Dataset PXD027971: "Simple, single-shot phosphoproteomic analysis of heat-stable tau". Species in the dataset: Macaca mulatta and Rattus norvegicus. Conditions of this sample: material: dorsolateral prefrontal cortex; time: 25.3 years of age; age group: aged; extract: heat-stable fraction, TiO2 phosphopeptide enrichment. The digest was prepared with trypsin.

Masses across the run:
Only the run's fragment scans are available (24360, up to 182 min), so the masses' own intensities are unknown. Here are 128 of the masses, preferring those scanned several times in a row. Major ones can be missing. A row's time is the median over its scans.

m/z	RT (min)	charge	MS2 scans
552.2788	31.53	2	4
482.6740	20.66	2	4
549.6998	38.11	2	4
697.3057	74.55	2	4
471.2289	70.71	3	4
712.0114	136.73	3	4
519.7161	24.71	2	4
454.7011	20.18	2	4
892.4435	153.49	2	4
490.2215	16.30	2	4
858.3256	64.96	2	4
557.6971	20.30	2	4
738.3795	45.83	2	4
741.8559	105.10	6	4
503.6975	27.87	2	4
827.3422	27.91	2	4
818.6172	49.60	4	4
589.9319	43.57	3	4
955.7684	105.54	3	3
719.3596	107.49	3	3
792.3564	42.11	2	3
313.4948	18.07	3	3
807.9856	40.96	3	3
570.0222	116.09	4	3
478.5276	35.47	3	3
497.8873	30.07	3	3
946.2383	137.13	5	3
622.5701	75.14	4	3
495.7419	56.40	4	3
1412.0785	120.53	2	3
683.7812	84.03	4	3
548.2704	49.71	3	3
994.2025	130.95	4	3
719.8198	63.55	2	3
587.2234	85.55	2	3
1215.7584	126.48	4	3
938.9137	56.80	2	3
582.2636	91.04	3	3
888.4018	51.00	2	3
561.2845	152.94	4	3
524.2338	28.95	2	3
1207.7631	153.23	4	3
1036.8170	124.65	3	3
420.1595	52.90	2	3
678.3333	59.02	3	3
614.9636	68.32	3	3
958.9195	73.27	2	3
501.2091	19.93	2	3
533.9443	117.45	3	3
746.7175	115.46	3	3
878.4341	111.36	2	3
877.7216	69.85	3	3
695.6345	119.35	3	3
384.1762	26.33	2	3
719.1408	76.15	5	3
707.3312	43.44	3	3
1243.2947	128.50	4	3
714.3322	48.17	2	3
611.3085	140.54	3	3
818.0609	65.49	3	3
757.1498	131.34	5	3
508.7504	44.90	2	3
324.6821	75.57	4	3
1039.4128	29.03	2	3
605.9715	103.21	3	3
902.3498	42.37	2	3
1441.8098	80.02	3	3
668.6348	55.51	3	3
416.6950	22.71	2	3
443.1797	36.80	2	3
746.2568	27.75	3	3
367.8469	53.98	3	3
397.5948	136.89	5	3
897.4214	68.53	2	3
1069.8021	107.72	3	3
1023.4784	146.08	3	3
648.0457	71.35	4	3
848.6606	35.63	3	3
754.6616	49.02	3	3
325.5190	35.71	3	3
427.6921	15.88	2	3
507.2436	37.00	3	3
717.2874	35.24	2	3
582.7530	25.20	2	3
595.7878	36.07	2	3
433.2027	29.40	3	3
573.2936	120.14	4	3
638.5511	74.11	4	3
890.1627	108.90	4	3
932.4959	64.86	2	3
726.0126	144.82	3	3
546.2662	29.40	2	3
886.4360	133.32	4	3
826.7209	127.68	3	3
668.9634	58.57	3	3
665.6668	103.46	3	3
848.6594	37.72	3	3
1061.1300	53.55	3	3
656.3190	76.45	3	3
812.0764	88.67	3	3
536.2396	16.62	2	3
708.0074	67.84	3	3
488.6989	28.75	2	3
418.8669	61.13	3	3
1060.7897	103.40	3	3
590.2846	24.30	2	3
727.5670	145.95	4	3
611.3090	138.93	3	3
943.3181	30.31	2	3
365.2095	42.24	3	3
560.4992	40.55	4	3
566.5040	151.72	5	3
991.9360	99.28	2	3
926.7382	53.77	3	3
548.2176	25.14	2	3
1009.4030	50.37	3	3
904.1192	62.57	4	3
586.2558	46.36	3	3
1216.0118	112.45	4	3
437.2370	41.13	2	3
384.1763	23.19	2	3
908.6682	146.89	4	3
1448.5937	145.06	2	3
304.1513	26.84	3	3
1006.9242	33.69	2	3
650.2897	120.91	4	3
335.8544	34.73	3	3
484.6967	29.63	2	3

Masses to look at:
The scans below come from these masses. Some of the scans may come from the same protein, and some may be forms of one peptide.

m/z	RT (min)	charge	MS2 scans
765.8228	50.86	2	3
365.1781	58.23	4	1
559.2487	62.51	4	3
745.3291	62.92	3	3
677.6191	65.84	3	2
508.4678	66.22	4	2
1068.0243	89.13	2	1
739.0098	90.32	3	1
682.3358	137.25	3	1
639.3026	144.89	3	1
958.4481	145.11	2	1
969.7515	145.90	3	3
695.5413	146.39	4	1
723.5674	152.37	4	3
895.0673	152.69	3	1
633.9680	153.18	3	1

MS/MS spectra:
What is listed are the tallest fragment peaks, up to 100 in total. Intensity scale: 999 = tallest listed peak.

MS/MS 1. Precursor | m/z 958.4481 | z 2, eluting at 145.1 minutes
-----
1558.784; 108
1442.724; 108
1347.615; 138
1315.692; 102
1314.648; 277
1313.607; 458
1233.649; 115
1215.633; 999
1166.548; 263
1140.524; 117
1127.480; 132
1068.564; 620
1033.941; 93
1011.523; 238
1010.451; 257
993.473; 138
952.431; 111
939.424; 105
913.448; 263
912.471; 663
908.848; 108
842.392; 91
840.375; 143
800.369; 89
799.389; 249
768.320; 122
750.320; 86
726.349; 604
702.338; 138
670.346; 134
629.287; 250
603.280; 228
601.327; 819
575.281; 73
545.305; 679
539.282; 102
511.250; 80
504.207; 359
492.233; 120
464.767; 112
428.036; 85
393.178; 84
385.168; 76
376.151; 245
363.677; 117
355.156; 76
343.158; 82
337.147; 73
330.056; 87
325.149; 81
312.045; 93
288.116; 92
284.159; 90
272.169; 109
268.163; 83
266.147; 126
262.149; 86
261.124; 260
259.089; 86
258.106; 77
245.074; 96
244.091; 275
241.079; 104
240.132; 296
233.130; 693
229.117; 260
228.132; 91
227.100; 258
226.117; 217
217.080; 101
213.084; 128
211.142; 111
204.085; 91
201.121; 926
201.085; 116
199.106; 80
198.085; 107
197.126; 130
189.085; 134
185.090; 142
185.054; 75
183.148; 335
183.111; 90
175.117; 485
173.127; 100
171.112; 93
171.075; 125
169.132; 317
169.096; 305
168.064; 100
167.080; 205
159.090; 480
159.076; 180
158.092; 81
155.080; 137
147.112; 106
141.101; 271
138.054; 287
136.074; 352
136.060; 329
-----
Ranking: {"M(ox)IDQVFGVLES(ph)PELSR": "99%"}
Source protein: Centrosomal protein 170B (CEP170B, A0A5F8ASP4)
Annotated peaks: 158.09 = y1-NH3, 175.12 = y1, 197.13 = b2-CH4SO, 233.13 = a2, 261.12 = b2, 262.15 = y2, 343.16 = DQV internal, 376.15 = b3, 504.21 = b4, 539.28 = b5-CH4SO, 575.28 = a5, 601.33 = y5, 603.28 = b5, 670.35 = y6-H3PO4, 750.32 = y6-H2O, 768.32 = y6, 799.39 = y7-H3PO4, 912.47 = y8-H3PO4, 1010.45 = y8, 1011.52 = y9-H3PO4, 1068.56 = y10-H3PO4, 1166.55 = y10, 1215.63 = y11-H3PO4, 1313.61 = y11, 1314.65 = b12-H3PO4

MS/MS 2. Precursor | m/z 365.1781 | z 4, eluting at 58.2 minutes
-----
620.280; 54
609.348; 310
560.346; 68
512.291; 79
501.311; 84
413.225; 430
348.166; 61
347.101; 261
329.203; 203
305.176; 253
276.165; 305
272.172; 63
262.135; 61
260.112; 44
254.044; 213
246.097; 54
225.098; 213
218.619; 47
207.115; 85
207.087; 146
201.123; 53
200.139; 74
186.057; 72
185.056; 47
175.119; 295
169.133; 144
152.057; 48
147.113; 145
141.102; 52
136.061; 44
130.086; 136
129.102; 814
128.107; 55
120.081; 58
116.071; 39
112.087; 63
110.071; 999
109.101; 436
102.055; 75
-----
Ranking: {"HSTKS(ph)DLPVHTR": "60%", "HST(ph)KSDLPVHTR": "30%", "HS(ph)TKSDLPVHTR": "10%"}
Source protein: Centrosomal protein 170B (CEP170B, A0A5F8ASP4)
Annotated peaks for the leading candidate: 110.07 = Imm-H, 112.09 = Imm-R-NH3, 175.12 = y1, 207.09 = b2-H2O, 207.12 = y3++, 218.62 = b4-H2O++, 225.10 = b2, 246.10 = b6+++, 262.14 = b5-H3PO4++, 276.17 = y2, 305.18 = y5++, 413.23 = y3, 512.29 = y4, 609.35 = y5

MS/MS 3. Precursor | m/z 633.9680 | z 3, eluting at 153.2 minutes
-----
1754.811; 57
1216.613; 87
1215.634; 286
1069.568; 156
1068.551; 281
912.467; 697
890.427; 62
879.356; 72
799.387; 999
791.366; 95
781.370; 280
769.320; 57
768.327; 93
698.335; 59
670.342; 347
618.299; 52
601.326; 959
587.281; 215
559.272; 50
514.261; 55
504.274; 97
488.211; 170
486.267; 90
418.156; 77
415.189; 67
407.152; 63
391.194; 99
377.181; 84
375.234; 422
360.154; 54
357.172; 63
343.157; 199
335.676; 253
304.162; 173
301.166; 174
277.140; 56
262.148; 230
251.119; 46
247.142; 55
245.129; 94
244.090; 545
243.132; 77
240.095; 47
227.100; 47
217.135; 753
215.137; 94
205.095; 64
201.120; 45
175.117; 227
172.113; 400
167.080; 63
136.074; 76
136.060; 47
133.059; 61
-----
Against scan 1, the neutral mass is about 16.00 Da lighter. Shared peaks include scan 1's y1, y2, y5 and y6. Moved by the same mass: scan 1's b2 to 245.13, b3 to 360.15, b4 to 488.21, b5 to 587.28.
Ranking: {"MIDQVFGVLES(ph)PELSR": "99%"}
Source protein: Centrosomal protein 170B (CEP170B, A0A5F8ASP4)
Annotated peaks: 175.12 = y1, 201.12 = LS internal, 205.10 = FG internal, 215.14 = LE-CO internal, 217.14 = a2, 227.10 = PE internal, 243.13 = LE internal, 244.09 = DQ internal, 245.13 = b2, 247.14 = VF internal, 262.15 = y2, 301.17 = y5++, 304.16 = VFG internal, 335.68 = y6-H3PO4++, 343.16 = DQV internal, 357.17 = IDQ internal, 360.15 = b3, 375.23 = y3, 486.27 = y4-H2O, 488.21 = b4, 504.27 = y4, 587.28 = b5, 601.33 = y5, 670.34 = y6-H3PO4, 698.34 = y12-NH3++, 768.33 = y6, 791.37 = b7, 799.39 = y7-H3PO4, 879.36 = y7-H2O, 890.43 = b8, 912.47 = y8-H3PO4, 1068.55 = y10-H3PO4, 1215.63 = y11-H3PO4

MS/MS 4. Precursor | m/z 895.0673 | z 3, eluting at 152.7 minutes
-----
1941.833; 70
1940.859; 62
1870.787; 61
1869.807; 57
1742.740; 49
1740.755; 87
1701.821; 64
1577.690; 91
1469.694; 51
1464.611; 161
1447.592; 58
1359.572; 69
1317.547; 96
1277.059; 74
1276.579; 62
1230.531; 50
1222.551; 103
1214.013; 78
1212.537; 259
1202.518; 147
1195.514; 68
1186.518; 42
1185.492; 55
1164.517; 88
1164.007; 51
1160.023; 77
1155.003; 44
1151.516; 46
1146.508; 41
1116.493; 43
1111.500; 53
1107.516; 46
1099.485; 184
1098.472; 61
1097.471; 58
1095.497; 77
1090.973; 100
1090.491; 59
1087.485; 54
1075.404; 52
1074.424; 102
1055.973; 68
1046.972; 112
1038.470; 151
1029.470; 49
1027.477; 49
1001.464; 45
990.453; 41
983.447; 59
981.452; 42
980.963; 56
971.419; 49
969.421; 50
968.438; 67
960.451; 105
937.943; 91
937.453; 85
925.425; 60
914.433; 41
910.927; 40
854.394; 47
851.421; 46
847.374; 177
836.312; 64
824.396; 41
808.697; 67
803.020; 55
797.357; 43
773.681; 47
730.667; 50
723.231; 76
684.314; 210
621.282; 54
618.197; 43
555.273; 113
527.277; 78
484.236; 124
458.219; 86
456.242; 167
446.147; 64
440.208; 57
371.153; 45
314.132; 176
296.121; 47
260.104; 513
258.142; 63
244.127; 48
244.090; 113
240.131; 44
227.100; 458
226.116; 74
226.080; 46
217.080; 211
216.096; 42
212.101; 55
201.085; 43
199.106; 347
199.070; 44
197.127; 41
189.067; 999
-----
Ranking: {"MGAPESGLAEYLFDKHTLGDSDNES": "99%"}
Source protein: Ferritin (LOC699053, F7F2L7)
Annotated peaks: 189.07 = b2, 199.11 = PE-CO internal, 201.09 = AE internal, 216.10 = NE-CO internal, 217.08 = y2-H2O, 226.08 = NE-H2O internal, 226.12 = GAP internal, 227.10 = PE internal, 240.13 = SGL-H2O internal, 244.09 = NE internal, 244.13 = DK internal, 258.14 = SGL internal, 260.10 = b3, 296.12 = PES-H2O internal, 314.13 = PES internal, 371.15 = PESG internal, 446.15 = y4-H2O, 484.24 = PESGL internal, 555.27 = PESGLA internal, 723.23 = y7, 808.70 = y22+++, 836.31 = y8, 980.96 = b18++, 1027.48 = y18++, 1046.97 = y19-H2O++, 1055.97 = y19++, 1074.42 = y10, 1090.49 = y20-H2O++, 1090.97 = y20-NH3++, 1099.49 = y20++, 1155.00 = y21-H2O++, 1164.01 = y21++, 1164.52 = y21++ iso1, 1185.49 = y11-NH3, 1202.52 = y11, 1212.54 = y22++, 1276.58 = y24++, 1317.55 = y12, 1447.59 = y13-NH3, 1464.61 = y13, 1577.69 = y14, 1740.76 = y15, 1869.81 = y16, 1940.86 = y17

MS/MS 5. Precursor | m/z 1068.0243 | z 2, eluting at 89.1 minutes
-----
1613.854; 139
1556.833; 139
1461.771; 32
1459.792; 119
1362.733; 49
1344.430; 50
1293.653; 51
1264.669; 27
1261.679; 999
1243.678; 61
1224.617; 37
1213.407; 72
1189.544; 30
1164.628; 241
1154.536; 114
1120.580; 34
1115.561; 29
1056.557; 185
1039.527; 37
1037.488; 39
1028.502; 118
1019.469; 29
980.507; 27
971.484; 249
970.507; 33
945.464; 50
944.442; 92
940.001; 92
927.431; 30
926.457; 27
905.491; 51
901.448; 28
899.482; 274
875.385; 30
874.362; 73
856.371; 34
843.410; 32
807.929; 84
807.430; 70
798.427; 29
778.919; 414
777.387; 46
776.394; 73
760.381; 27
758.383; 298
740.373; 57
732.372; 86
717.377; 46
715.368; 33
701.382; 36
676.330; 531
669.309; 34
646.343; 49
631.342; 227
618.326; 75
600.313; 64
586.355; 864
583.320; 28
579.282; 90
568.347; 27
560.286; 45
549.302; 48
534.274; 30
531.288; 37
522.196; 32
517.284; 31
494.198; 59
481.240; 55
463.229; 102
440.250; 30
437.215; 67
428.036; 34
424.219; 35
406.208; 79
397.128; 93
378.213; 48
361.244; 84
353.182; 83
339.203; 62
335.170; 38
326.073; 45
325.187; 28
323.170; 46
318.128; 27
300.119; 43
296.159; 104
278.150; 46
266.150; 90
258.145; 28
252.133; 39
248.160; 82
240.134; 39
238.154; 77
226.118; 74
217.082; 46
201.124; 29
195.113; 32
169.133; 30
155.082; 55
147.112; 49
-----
Ranking: {"GTS(ph)PVGPPTPPPAPTDPQLTK": "98%"}
Source protein: Centrosomal protein 170B (CEP170B, A0A5F8ASP4)
Annotated peaks: 147.11 = y1, 155.08 = GP internal, 195.11 = PP internal, 217.08 = TD internal, 226.12 = PQ internal, 248.16 = y2, 252.13 = GPP internal, 266.15 = PPA internal, 278.15 = PPT-H2O internal, 296.16 = PPT internal, 326.07 = b3, 339.20 = PQL internal, 353.18 = GPPT internal, 361.24 = y3, 424.22 = b5-H3PO4, 440.25 = PQLT internal, 481.24 = b6-H3PO4, 494.20 = a5, 522.20 = b5, 549.30 = PVGPPT internal, 568.35 = y5-H2O, 586.36 = y5, 631.34 = y12++, 701.38 = y6, 776.39 = b9-H3PO4, 778.92 = y15++, 798.43 = y16-H2O++, 807.43 = y16++, 807.93 = y16++ iso1, 874.36 = b9, 899.48 = y8, 905.49 = y18++, 940.00 = y19-H3PO4++, 1164.63 = y11, 1243.68 = y12-H2O, 1261.68 = y12, 1362.73 = y13, 1556.83 = y15, 1613.85 = y16

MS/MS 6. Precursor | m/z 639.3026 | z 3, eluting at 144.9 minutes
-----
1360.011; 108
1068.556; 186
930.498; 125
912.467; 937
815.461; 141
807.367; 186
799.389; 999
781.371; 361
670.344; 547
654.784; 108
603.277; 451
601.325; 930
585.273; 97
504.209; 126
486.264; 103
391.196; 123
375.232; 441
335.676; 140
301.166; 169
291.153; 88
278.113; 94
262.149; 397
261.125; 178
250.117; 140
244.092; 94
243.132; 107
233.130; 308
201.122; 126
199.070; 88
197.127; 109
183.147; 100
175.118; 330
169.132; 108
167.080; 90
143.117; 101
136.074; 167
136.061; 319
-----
The same neutral mass as scan 1, at another charge and at about the same time. Recurring here: that scan's b2, b4, b5, y1, y2 and y5.
Ranking: {"M(ox)IDQVFGVLES(ph)PELSR": "99%"}
Source protein: Centrosomal protein 170B (CEP170B, A0A5F8ASP4)
Annotated peaks: 175.12 = y1, 197.13 = b2-CH4SO, 201.12 = LS internal, 233.13 = a2, 243.13 = LE internal, 244.09 = DQ internal, 261.13 = b2, 262.15 = y2, 301.17 = y5++, 335.68 = y6-H3PO4++, 375.23 = y3, 486.26 = y4-H2O, 504.21 = b4, 601.33 = y5, 603.28 = b5, 670.34 = y6-H3PO4, 799.39 = y7-H3PO4, 807.37 = b7, 912.47 = y8-H3PO4, 1068.56 = y10-H3PO4

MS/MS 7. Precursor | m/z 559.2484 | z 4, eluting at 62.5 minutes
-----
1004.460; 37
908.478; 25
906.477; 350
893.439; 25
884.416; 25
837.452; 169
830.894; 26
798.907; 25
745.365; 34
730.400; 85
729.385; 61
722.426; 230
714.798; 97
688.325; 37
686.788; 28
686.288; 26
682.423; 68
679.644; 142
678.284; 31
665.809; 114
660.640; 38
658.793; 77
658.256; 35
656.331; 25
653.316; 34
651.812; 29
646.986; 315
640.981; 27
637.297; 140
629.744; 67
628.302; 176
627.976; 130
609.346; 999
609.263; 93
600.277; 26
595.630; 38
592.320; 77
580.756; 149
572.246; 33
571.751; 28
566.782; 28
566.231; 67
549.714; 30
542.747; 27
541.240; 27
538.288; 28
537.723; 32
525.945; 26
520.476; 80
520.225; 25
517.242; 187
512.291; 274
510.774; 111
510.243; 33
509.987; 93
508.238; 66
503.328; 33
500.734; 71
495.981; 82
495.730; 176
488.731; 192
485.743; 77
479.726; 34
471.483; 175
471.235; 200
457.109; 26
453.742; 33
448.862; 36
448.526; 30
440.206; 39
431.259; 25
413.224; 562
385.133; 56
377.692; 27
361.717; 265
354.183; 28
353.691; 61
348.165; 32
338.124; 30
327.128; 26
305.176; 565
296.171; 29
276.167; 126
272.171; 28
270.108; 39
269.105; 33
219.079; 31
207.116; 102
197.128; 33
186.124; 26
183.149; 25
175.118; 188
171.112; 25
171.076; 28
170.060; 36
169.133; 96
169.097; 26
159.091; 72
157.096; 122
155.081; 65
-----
Ranking: {"VGPGDDRHS(ph)TKS(ph)DLPVHTR": "80%", "VGPGDDRHST(ph)KS(ph)DLPVHTR": "20%"}
Source protein: Centrosomal protein 170B (CEP170B, A0A5F8ASP4)
Annotated peaks for the leading candidate: 155.08 = GP internal, 157.10 = b2, 169.13 = PV-CO internal, 175.12 = y1, 197.13 = PV internal, 207.12 = y3++, 270.11 = PGD internal, 276.17 = y2, 296.17 = y5-H2O++, 305.18 = y5++, 327.13 = GPGD internal, 361.72 = y6++, 385.13 = PGDD internal, 413.22 = y3, 453.74 = y8-H3PO4++, 512.29 = y4, 520.23 = y17++++, 566.78 = y9++, 592.32 = y5-NH3, 609.35 = y5, 651.81 = y11-H3PO4++, 722.43 = y6, 837.45 = y7, 906.48 = y8-H3PO4, 1004.46 = y8

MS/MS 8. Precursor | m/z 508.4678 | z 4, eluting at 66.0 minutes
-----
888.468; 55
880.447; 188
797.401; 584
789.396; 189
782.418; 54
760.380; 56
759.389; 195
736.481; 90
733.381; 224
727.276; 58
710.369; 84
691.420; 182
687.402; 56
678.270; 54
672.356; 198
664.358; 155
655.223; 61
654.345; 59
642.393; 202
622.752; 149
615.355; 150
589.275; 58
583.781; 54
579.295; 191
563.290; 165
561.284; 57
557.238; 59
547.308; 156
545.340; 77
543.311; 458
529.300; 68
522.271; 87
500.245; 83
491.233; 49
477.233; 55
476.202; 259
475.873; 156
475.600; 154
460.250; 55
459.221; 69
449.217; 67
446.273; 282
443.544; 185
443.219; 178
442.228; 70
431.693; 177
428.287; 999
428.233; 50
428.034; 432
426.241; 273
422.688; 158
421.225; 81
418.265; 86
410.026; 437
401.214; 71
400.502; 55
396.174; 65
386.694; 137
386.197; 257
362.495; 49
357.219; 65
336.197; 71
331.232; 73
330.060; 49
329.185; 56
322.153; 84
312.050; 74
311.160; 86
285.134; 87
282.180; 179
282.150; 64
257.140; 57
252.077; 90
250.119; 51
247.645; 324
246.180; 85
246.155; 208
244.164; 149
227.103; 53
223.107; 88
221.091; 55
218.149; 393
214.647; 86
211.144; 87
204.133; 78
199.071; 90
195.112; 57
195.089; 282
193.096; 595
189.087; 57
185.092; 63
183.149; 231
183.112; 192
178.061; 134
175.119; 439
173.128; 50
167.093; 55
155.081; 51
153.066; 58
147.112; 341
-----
Ranking: {"GHKHEDGTQS(ph)DSEDPLAK": "65%", "GHKHEDGT(ph)QSDSEDPLAK": "30%"}
Source protein: Centrosomal protein 170B (CEP170B, A0A5F8ASP4)
Annotated peaks for the leading candidate: 147.11 = y1, 167.09 = a2, 195.09 = b2, 214.65 = y4++, 218.15 = y2, 282.18 = PLA internal, 331.23 = y3, 422.69 = b8-H2O++, 428.29 = y4, 431.69 = b8++, 442.23 = b4-H2O, 443.22 = b4-NH3, 543.31 = y5, 589.28 = b5, 654.35 = y6-H2O, 672.36 = y6, 759.39 = y7

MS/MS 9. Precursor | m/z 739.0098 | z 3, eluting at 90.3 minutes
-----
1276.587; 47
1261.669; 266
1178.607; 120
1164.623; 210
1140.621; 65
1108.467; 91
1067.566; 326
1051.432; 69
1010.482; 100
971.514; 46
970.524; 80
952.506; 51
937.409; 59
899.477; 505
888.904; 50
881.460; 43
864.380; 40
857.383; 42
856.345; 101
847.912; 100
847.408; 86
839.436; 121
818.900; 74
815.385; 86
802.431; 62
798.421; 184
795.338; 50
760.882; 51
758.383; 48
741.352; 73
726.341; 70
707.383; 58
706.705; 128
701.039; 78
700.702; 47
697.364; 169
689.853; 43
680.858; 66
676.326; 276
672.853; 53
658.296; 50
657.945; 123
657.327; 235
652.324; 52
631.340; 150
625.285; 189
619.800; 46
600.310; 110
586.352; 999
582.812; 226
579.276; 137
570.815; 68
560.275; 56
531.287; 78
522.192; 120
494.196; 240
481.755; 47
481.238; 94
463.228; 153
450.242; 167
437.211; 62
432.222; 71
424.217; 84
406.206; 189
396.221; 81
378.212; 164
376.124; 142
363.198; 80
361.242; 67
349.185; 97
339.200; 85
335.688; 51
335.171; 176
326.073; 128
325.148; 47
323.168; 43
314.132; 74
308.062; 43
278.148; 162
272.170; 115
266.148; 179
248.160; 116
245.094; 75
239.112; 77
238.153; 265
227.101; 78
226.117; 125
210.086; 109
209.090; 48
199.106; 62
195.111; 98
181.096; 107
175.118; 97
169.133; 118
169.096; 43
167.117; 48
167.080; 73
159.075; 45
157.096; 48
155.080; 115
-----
Compared with scan 5, the neutral mass is about 79.97 Da heavier. The peaks in common include scan 5's b5, y2, y3, y5, y8, y11, y12 and y12++. Shifted by that mass, divided by the ion's charge: scan 5's y15++ to 818.90, y16++ to 847.41.
Ranking: {"GTS(ph)PVGPPT(ph)PPPAPTDPQLTK": "98%"}
Source protein: Centrosomal protein 170B (CEP170B, A0A5F8ASP4)
Annotated peaks: 159.08 = b2, 248.16 = y2, 266.15 = PPA internal, 308.06 = b3-H2O, 314.13 = PTD internal, 325.15 = b4-H3PO4, 326.07 = b3, 339.20 = PQL internal, 361.24 = y3, 363.20 = PPPA internal, 376.12 = PPT(ph) internal, 424.22 = b5-H3PO4, 450.24 = y8++, 481.24 = b6-H3PO4, 494.20 = a5, 522.19 = b5, 579.28 = PPAPTD internal, 582.81 = y11++, 586.35 = y5, 631.34 = y12++, 652.32 = PTDPQL internal, 672.85 = y13-H3PO4++, 798.42 = y16-H3PO4++, 802.43 = y7, 818.90 = y15++, 847.41 = y16++, 847.91 = y16++ iso1, 881.46 = y8-H2O, 899.48 = y8, 952.51 = y9-H2O, 1067.57 = y10, 1164.62 = y11, 1261.67 = y12

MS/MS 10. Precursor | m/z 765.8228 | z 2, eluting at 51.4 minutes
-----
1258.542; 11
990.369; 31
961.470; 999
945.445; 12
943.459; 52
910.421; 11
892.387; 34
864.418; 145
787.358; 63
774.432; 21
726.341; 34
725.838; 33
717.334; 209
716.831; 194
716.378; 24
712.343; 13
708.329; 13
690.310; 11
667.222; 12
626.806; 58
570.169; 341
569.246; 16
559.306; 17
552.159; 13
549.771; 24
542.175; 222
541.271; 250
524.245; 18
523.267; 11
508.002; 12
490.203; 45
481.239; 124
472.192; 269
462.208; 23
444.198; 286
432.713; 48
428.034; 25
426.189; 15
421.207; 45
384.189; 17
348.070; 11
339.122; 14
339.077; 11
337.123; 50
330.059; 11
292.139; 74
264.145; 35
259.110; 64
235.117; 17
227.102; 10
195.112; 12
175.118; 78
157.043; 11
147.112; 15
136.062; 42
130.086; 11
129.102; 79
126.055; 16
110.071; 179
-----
Ranking: {"(pyro)-QS(ph)PGHPPPEPGPDR": "99%"}
Source protein: cAMP-dependent protein kinase type II-alpha regulatory subunit (PRKAR2A, F7HAK5)
Annotated peaks: 110.07 = Imm-H, 175.12 = y1, 195.11 = PP internal, 227.10 = PE internal, 235.12 = HP internal, 292.14 = PGH internal, 384.19 = y7++, 421.21 = PPPE internal, 432.71 = y8++, 472.19 = b5-H3PO4, 481.24 = y9++, 524.25 = y5-NH3, 541.27 = y5, 542.18 = a5, 549.77 = y10++, 552.16 = b5-H2O, 569.25 = b6-H3PO4, 570.17 = b5, 626.81 = y12++, 667.22 = b6, 716.83 = precursor-H3PO4++, 717.33 = precursor-H3PO4++ iso1, 864.42 = y8, 892.39 = b9-H3PO4, 943.46 = y9-H2O, 961.47 = y9, 990.37 = b9, 1258.54 = b13-H3PO4

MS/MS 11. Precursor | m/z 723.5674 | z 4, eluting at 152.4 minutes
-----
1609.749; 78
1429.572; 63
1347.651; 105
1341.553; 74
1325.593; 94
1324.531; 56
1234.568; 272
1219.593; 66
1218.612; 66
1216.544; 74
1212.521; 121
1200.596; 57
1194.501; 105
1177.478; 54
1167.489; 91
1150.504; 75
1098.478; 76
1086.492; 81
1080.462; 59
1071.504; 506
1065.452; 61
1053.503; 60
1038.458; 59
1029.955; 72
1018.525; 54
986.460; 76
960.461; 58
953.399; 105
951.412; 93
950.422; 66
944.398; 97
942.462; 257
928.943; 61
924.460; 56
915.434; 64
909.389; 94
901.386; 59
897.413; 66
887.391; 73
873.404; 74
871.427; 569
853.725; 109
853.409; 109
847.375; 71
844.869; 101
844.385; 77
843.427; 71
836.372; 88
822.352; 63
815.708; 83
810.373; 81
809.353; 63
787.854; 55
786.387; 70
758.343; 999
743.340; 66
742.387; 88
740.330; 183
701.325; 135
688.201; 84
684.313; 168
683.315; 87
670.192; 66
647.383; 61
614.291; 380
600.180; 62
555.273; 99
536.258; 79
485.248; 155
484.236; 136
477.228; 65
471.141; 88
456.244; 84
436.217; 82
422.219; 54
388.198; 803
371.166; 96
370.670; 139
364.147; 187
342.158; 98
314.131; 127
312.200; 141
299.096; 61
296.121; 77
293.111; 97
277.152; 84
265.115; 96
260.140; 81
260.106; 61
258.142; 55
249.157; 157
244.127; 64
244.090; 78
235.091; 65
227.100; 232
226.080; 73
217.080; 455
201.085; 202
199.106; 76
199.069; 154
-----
Ranking: {"KMGAPESGLAEYLFDKHTLGDS(ph)DNES": "50%", "KMGAPESGLAEYLFDKHT(ph)LGDSDNES": "45%"}
Source protein: Ferritin (LOC699053, F7F2L7)
Annotated peaks for the leading candidate: 199.11 = PE-CO internal, 201.09 = AE internal, 217.08 = y2-H2O, 226.08 = NE-H2O internal, 227.10 = PE internal, 235.09 = y2, 244.09 = NE internal, 244.13 = DK internal, 249.16 = YL-CO internal, 258.14 = SGL internal, 260.11 = MGA internal, 260.14 = b2, 265.12 = EY-CO internal, 277.15 = YL internal, 293.11 = EY internal, 296.12 = PES-H2O internal, 314.13 = PES internal, 342.16 = b7-H2O++, 364.15 = AEY internal, 370.67 = b8-H2O++, 371.17 = b8-NH3++, 388.20 = b4, 436.22 = b9++, 477.23 = LAEY internal, 484.24 = PESGL internal, 485.25 = b5, 536.26 = b11++, 555.27 = PESGLA internal, 614.29 = b6, 683.32 = b7-H2O, 701.33 = b7, 740.33 = b8-H2O, 758.34 = b8, 843.43 = a9, 853.41 = b9-H2O, 871.43 = b9, 924.46 = b10-H2O, 928.94 = b17-H2O++, 942.46 = b10, 1053.50 = b11-H2O, 1071.50 = b11, 1234.57 = b12, 1347.65 = b13, 1609.75 = b15

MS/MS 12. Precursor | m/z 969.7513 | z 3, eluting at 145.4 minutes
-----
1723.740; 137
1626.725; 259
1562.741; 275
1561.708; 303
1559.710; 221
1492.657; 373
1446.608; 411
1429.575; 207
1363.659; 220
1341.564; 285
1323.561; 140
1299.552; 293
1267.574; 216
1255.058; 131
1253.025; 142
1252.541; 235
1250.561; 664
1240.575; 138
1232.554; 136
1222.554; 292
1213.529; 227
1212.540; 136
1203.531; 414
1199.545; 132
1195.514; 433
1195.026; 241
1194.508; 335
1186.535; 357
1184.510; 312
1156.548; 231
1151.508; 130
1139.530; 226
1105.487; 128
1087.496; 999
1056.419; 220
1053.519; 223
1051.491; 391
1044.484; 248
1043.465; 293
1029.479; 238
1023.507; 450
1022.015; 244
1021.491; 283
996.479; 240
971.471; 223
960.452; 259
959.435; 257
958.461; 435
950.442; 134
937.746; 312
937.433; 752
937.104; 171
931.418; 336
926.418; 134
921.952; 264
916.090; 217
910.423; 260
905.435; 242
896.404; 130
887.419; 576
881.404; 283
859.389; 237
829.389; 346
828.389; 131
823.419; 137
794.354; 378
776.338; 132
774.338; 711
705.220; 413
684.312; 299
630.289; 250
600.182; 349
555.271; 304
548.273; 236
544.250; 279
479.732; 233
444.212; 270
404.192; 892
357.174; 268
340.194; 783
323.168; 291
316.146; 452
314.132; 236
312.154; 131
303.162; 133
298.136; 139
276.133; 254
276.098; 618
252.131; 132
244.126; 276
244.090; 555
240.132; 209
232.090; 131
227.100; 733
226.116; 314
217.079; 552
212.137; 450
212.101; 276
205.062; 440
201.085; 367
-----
Ranking: {"KM(ox)GAPESGLAEYLFDKHTLGDS(ph)DNES": "85%", "KM(ox)GAPESGLAEYLFDKHTLGDSDNES(ph)": "10%"}
Source protein: Ferritin (LOC699053, F7F2L7)
Annotated peaks for the leading candidate: 212.14 = b2-CH4SO, 217.08 = y2-H2O, 226.12 = GAP internal, 276.10 = M(ox)GA internal, 276.13 = b2, 298.14 = APE internal, 314.13 = PES internal, 340.19 = b4-CH4SO, 404.19 = b4, 444.21 = b9++, 479.73 = b10++, 544.25 = b11++, 555.27 = PESGLA internal, 630.29 = b6, 705.22 = y7-H3PO4, 774.34 = b8, 823.42 = b9-CH4SO, 887.42 = b9, 926.42 = y16-H3PO4++, 937.10 = precursor-H3PO4+++, 937.43 = b17-NH3++, 958.46 = b10, 996.48 = b18++, 1023.51 = b11-CH4SO, 1044.48 = b19-NH3++, 1056.42 = y10-H3PO4, 1087.50 = b11, 1184.51 = y11-H3PO4, 1203.53 = y22-H3PO4++, 1213.53 = b22-H2O++, 1222.55 = b22++, 1232.55 = b12-H2O, 1250.56 = b12, 1252.54 = y22++, 1267.57 = y24-H3PO4++, 1299.55 = y12-H3PO4, 1363.66 = b13, 1446.61 = y13-H3PO4, 1559.71 = y14-H3PO4

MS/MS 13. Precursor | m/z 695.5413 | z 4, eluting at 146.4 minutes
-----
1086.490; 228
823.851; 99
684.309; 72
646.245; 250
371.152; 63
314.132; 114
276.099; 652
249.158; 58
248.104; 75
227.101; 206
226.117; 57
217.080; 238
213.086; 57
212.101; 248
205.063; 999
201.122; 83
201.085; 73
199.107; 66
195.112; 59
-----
Ranking: {"M(ox)GAPESGLAEYLFDKHTLGDS(ph)DNES": "20%", "M(ox)GAPESGLAEYLFDKHTLGDSDNES(ph)": "20%", "M(ox)GAPESGLAEYLFDKHT(ph)LGDSDNES": "10%"}
Source protein: Ferritin (LOC699053, F7F2L7), if the peptide is right
Annotated peaks for the leading candidate: 199.11 = PE-CO internal, 201.09 = AE internal, 205.06 = b2, 212.10 = b3-CH4SO, 217.08 = y2-H2O, 226.12 = GAP internal, 227.10 = PE internal, 248.10 = a3, 276.10 = b3, 314.13 = PES internal, 646.25 = b7

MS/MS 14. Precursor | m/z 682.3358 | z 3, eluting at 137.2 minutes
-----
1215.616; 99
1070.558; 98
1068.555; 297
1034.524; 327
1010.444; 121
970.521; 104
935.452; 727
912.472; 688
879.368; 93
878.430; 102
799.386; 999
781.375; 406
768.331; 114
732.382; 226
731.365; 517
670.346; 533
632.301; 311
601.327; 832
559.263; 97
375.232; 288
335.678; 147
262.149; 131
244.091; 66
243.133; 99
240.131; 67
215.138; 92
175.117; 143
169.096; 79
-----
Ranking: {"KM(ox)IDQVFGVLES(ph)PELSR via the M+1 peak": "99%"}
Source protein: Centrosomal protein 170B (CEP170B, A0A5F8ASP4)
Annotated peaks: 175.12 = y1, 215.14 = LE-CO internal, 243.13 = LE internal, 244.09 = DQ internal, 262.15 = y2, 335.68 = y6-H3PO4++, 375.23 = y3, 601.33 = y5, 632.30 = b5, 670.35 = y6-H3PO4, 731.37 = b6, 768.33 = y6, 799.39 = y7-H3PO4, 878.43 = b7, 912.47 = y8-H3PO4, 935.45 = b8, 970.52 = b9-CH4SO, 1010.44 = y8, 1034.52 = b9, 1068.56 = y10-H3PO4, 1215.62 = y11-H3PO4

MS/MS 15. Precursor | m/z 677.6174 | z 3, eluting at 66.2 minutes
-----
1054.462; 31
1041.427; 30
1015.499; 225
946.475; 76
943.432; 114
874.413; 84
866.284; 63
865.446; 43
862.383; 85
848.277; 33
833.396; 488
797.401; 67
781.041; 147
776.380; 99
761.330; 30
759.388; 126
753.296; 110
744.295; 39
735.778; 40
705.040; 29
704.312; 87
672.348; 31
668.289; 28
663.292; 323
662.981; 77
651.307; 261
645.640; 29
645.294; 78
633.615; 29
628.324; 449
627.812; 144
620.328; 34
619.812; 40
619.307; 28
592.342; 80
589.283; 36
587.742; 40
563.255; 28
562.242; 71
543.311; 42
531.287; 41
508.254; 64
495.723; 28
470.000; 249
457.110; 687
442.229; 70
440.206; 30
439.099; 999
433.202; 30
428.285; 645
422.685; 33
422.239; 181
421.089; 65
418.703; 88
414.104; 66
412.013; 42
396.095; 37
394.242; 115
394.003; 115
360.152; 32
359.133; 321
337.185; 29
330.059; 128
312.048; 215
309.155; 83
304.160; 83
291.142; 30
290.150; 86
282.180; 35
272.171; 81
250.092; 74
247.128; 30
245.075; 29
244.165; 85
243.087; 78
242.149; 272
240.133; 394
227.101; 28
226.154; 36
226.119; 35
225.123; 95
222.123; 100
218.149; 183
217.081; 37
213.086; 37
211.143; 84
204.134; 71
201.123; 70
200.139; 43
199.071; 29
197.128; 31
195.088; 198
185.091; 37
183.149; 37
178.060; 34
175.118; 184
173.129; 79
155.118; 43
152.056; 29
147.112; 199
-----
Ranking: {"GHKHEDGTQS(ph)DSEDPLAK": "95%"}
Source protein: Centrosomal protein 170B (CEP170B, A0A5F8ASP4)
Annotated peaks: 147.11 = y1, 195.09 = b2, 200.14 = y2-H2O, 201.12 = y2-NH3, 218.15 = y2, 282.18 = PLA internal, 422.69 = b8-H2O++, 428.29 = y4, 442.23 = b4-H2O, 495.72 = b9++, 543.31 = y5, 587.74 = b11-H3PO4++, 589.28 = b5, 672.35 = y6, 704.31 = b6, 744.30 = b7-NH3, 753.30 = b14-H3PO4++, 759.39 = y7, 761.33 = b7, 862.38 = b8, 874.41 = y8, 943.43 = y9-H3PO4

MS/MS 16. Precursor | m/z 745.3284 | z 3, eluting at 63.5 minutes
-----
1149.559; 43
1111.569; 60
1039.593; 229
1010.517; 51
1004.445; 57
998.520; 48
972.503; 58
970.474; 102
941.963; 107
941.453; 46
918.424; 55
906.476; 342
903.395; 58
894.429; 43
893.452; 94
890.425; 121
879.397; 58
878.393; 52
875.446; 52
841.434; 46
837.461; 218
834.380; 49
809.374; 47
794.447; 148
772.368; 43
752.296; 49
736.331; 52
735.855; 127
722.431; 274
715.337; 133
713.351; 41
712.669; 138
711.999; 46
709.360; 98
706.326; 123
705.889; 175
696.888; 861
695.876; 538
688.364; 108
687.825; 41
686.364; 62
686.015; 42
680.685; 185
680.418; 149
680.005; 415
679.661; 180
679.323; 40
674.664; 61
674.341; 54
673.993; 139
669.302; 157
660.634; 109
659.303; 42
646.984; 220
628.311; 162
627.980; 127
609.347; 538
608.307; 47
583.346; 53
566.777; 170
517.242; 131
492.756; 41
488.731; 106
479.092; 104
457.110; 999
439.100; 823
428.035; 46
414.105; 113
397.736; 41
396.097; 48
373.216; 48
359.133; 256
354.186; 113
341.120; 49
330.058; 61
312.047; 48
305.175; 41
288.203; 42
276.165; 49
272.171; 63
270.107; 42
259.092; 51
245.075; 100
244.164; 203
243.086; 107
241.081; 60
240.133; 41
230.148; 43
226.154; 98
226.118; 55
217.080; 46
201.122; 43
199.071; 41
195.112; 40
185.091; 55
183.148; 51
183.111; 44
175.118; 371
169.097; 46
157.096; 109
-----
Ranking: {"VGPGDDRHS(ph)TKS(ph)DLPVHTR": "65%", "VGPGDDRHST(ph)KS(ph)DLPVHTR": "35%"}
Source protein: Centrosomal protein 170B (CEP170B, A0A5F8ASP4)
Annotated peaks for the leading candidate: 157.10 = b2, 175.12 = y1, 226.15 = a3, 270.11 = PGD internal, 276.17 = y2, 305.18 = y5++, 566.78 = y9++, 609.35 = y5, 712.67 = precursor-H3PO4+++, 722.43 = y6, 834.38 = b8, 837.46 = y7, 903.40 = b9-H3PO4, 906.48 = y8-H3PO4, 1004.45 = y8

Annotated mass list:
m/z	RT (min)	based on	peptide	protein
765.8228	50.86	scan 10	(pyro)-QS(ph)PGHPPPEPGPDR	PRKAR2A
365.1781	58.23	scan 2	HSTKS(ph)DLPVHTR (site uncertain)	CEP170B
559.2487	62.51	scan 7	VGPGDDRHS(ph)TKS(ph)DLPVHTR (site uncertain)	CEP170B
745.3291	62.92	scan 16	VGPGDDRHS(ph)TKS(ph)DLPVHTR (site uncertain)	CEP170B
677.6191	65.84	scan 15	GHKHEDGTQS(ph)DSEDPLAK	CEP170B
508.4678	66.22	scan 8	GHKHEDGTQS(ph)DSEDPLAK (site uncertain)	CEP170B
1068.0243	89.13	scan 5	GTS(ph)PVGPPTPPPAPTDPQLTK	CEP170B
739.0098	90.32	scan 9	GTS(ph)PVGPPT(ph)PPPAPTDPQLTK	CEP170B
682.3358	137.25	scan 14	KM(ox)IDQVFGVLES(ph)PELSR via the M+1 peak	CEP170B
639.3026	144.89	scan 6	M(ox)IDQVFGVLES(ph)PELSR	CEP170B
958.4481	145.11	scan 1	M(ox)IDQVFGVLES(ph)PELSR	CEP170B
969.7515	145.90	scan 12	KM(ox)GAPESGLAEYLFDKHTLGDS(ph)DNES (site uncertain)	Ferritin (F7F2L7)
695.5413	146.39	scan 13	M(ox)GAPESGLAEYLFDKHTLGDS(ph)DNES (only a guess)	Ferritin (F7F2L7), if the peptide is right
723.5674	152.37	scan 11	KMGAPESGLAEYLFDKHTLGDS(ph)DNES (site uncertain)	Ferritin (F7F2L7)
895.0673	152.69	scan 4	MGAPESGLAEYLFDKHTLGDSDNES	Ferritin (F7F2L7)
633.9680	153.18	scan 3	MIDQVFGVLES(ph)PELSR	CEP170B

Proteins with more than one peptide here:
- Scans 1, 2, 3, 5, 6, 7, 8, 9, 14, 15 and 16: 6 peptides of Centrosomal protein 170B (CEP170B, A0A5F8ASP4). These scans cover residues 329-347, 351-368, 534-554 and 586-602 of its 1641 residues.
- Scans 4, 11 and 12: 2 peptides of Ferritin (LOC699053, F7F2L7). These scans cover residues 158-183 of its 183 residues. Scan 13 may belong here too.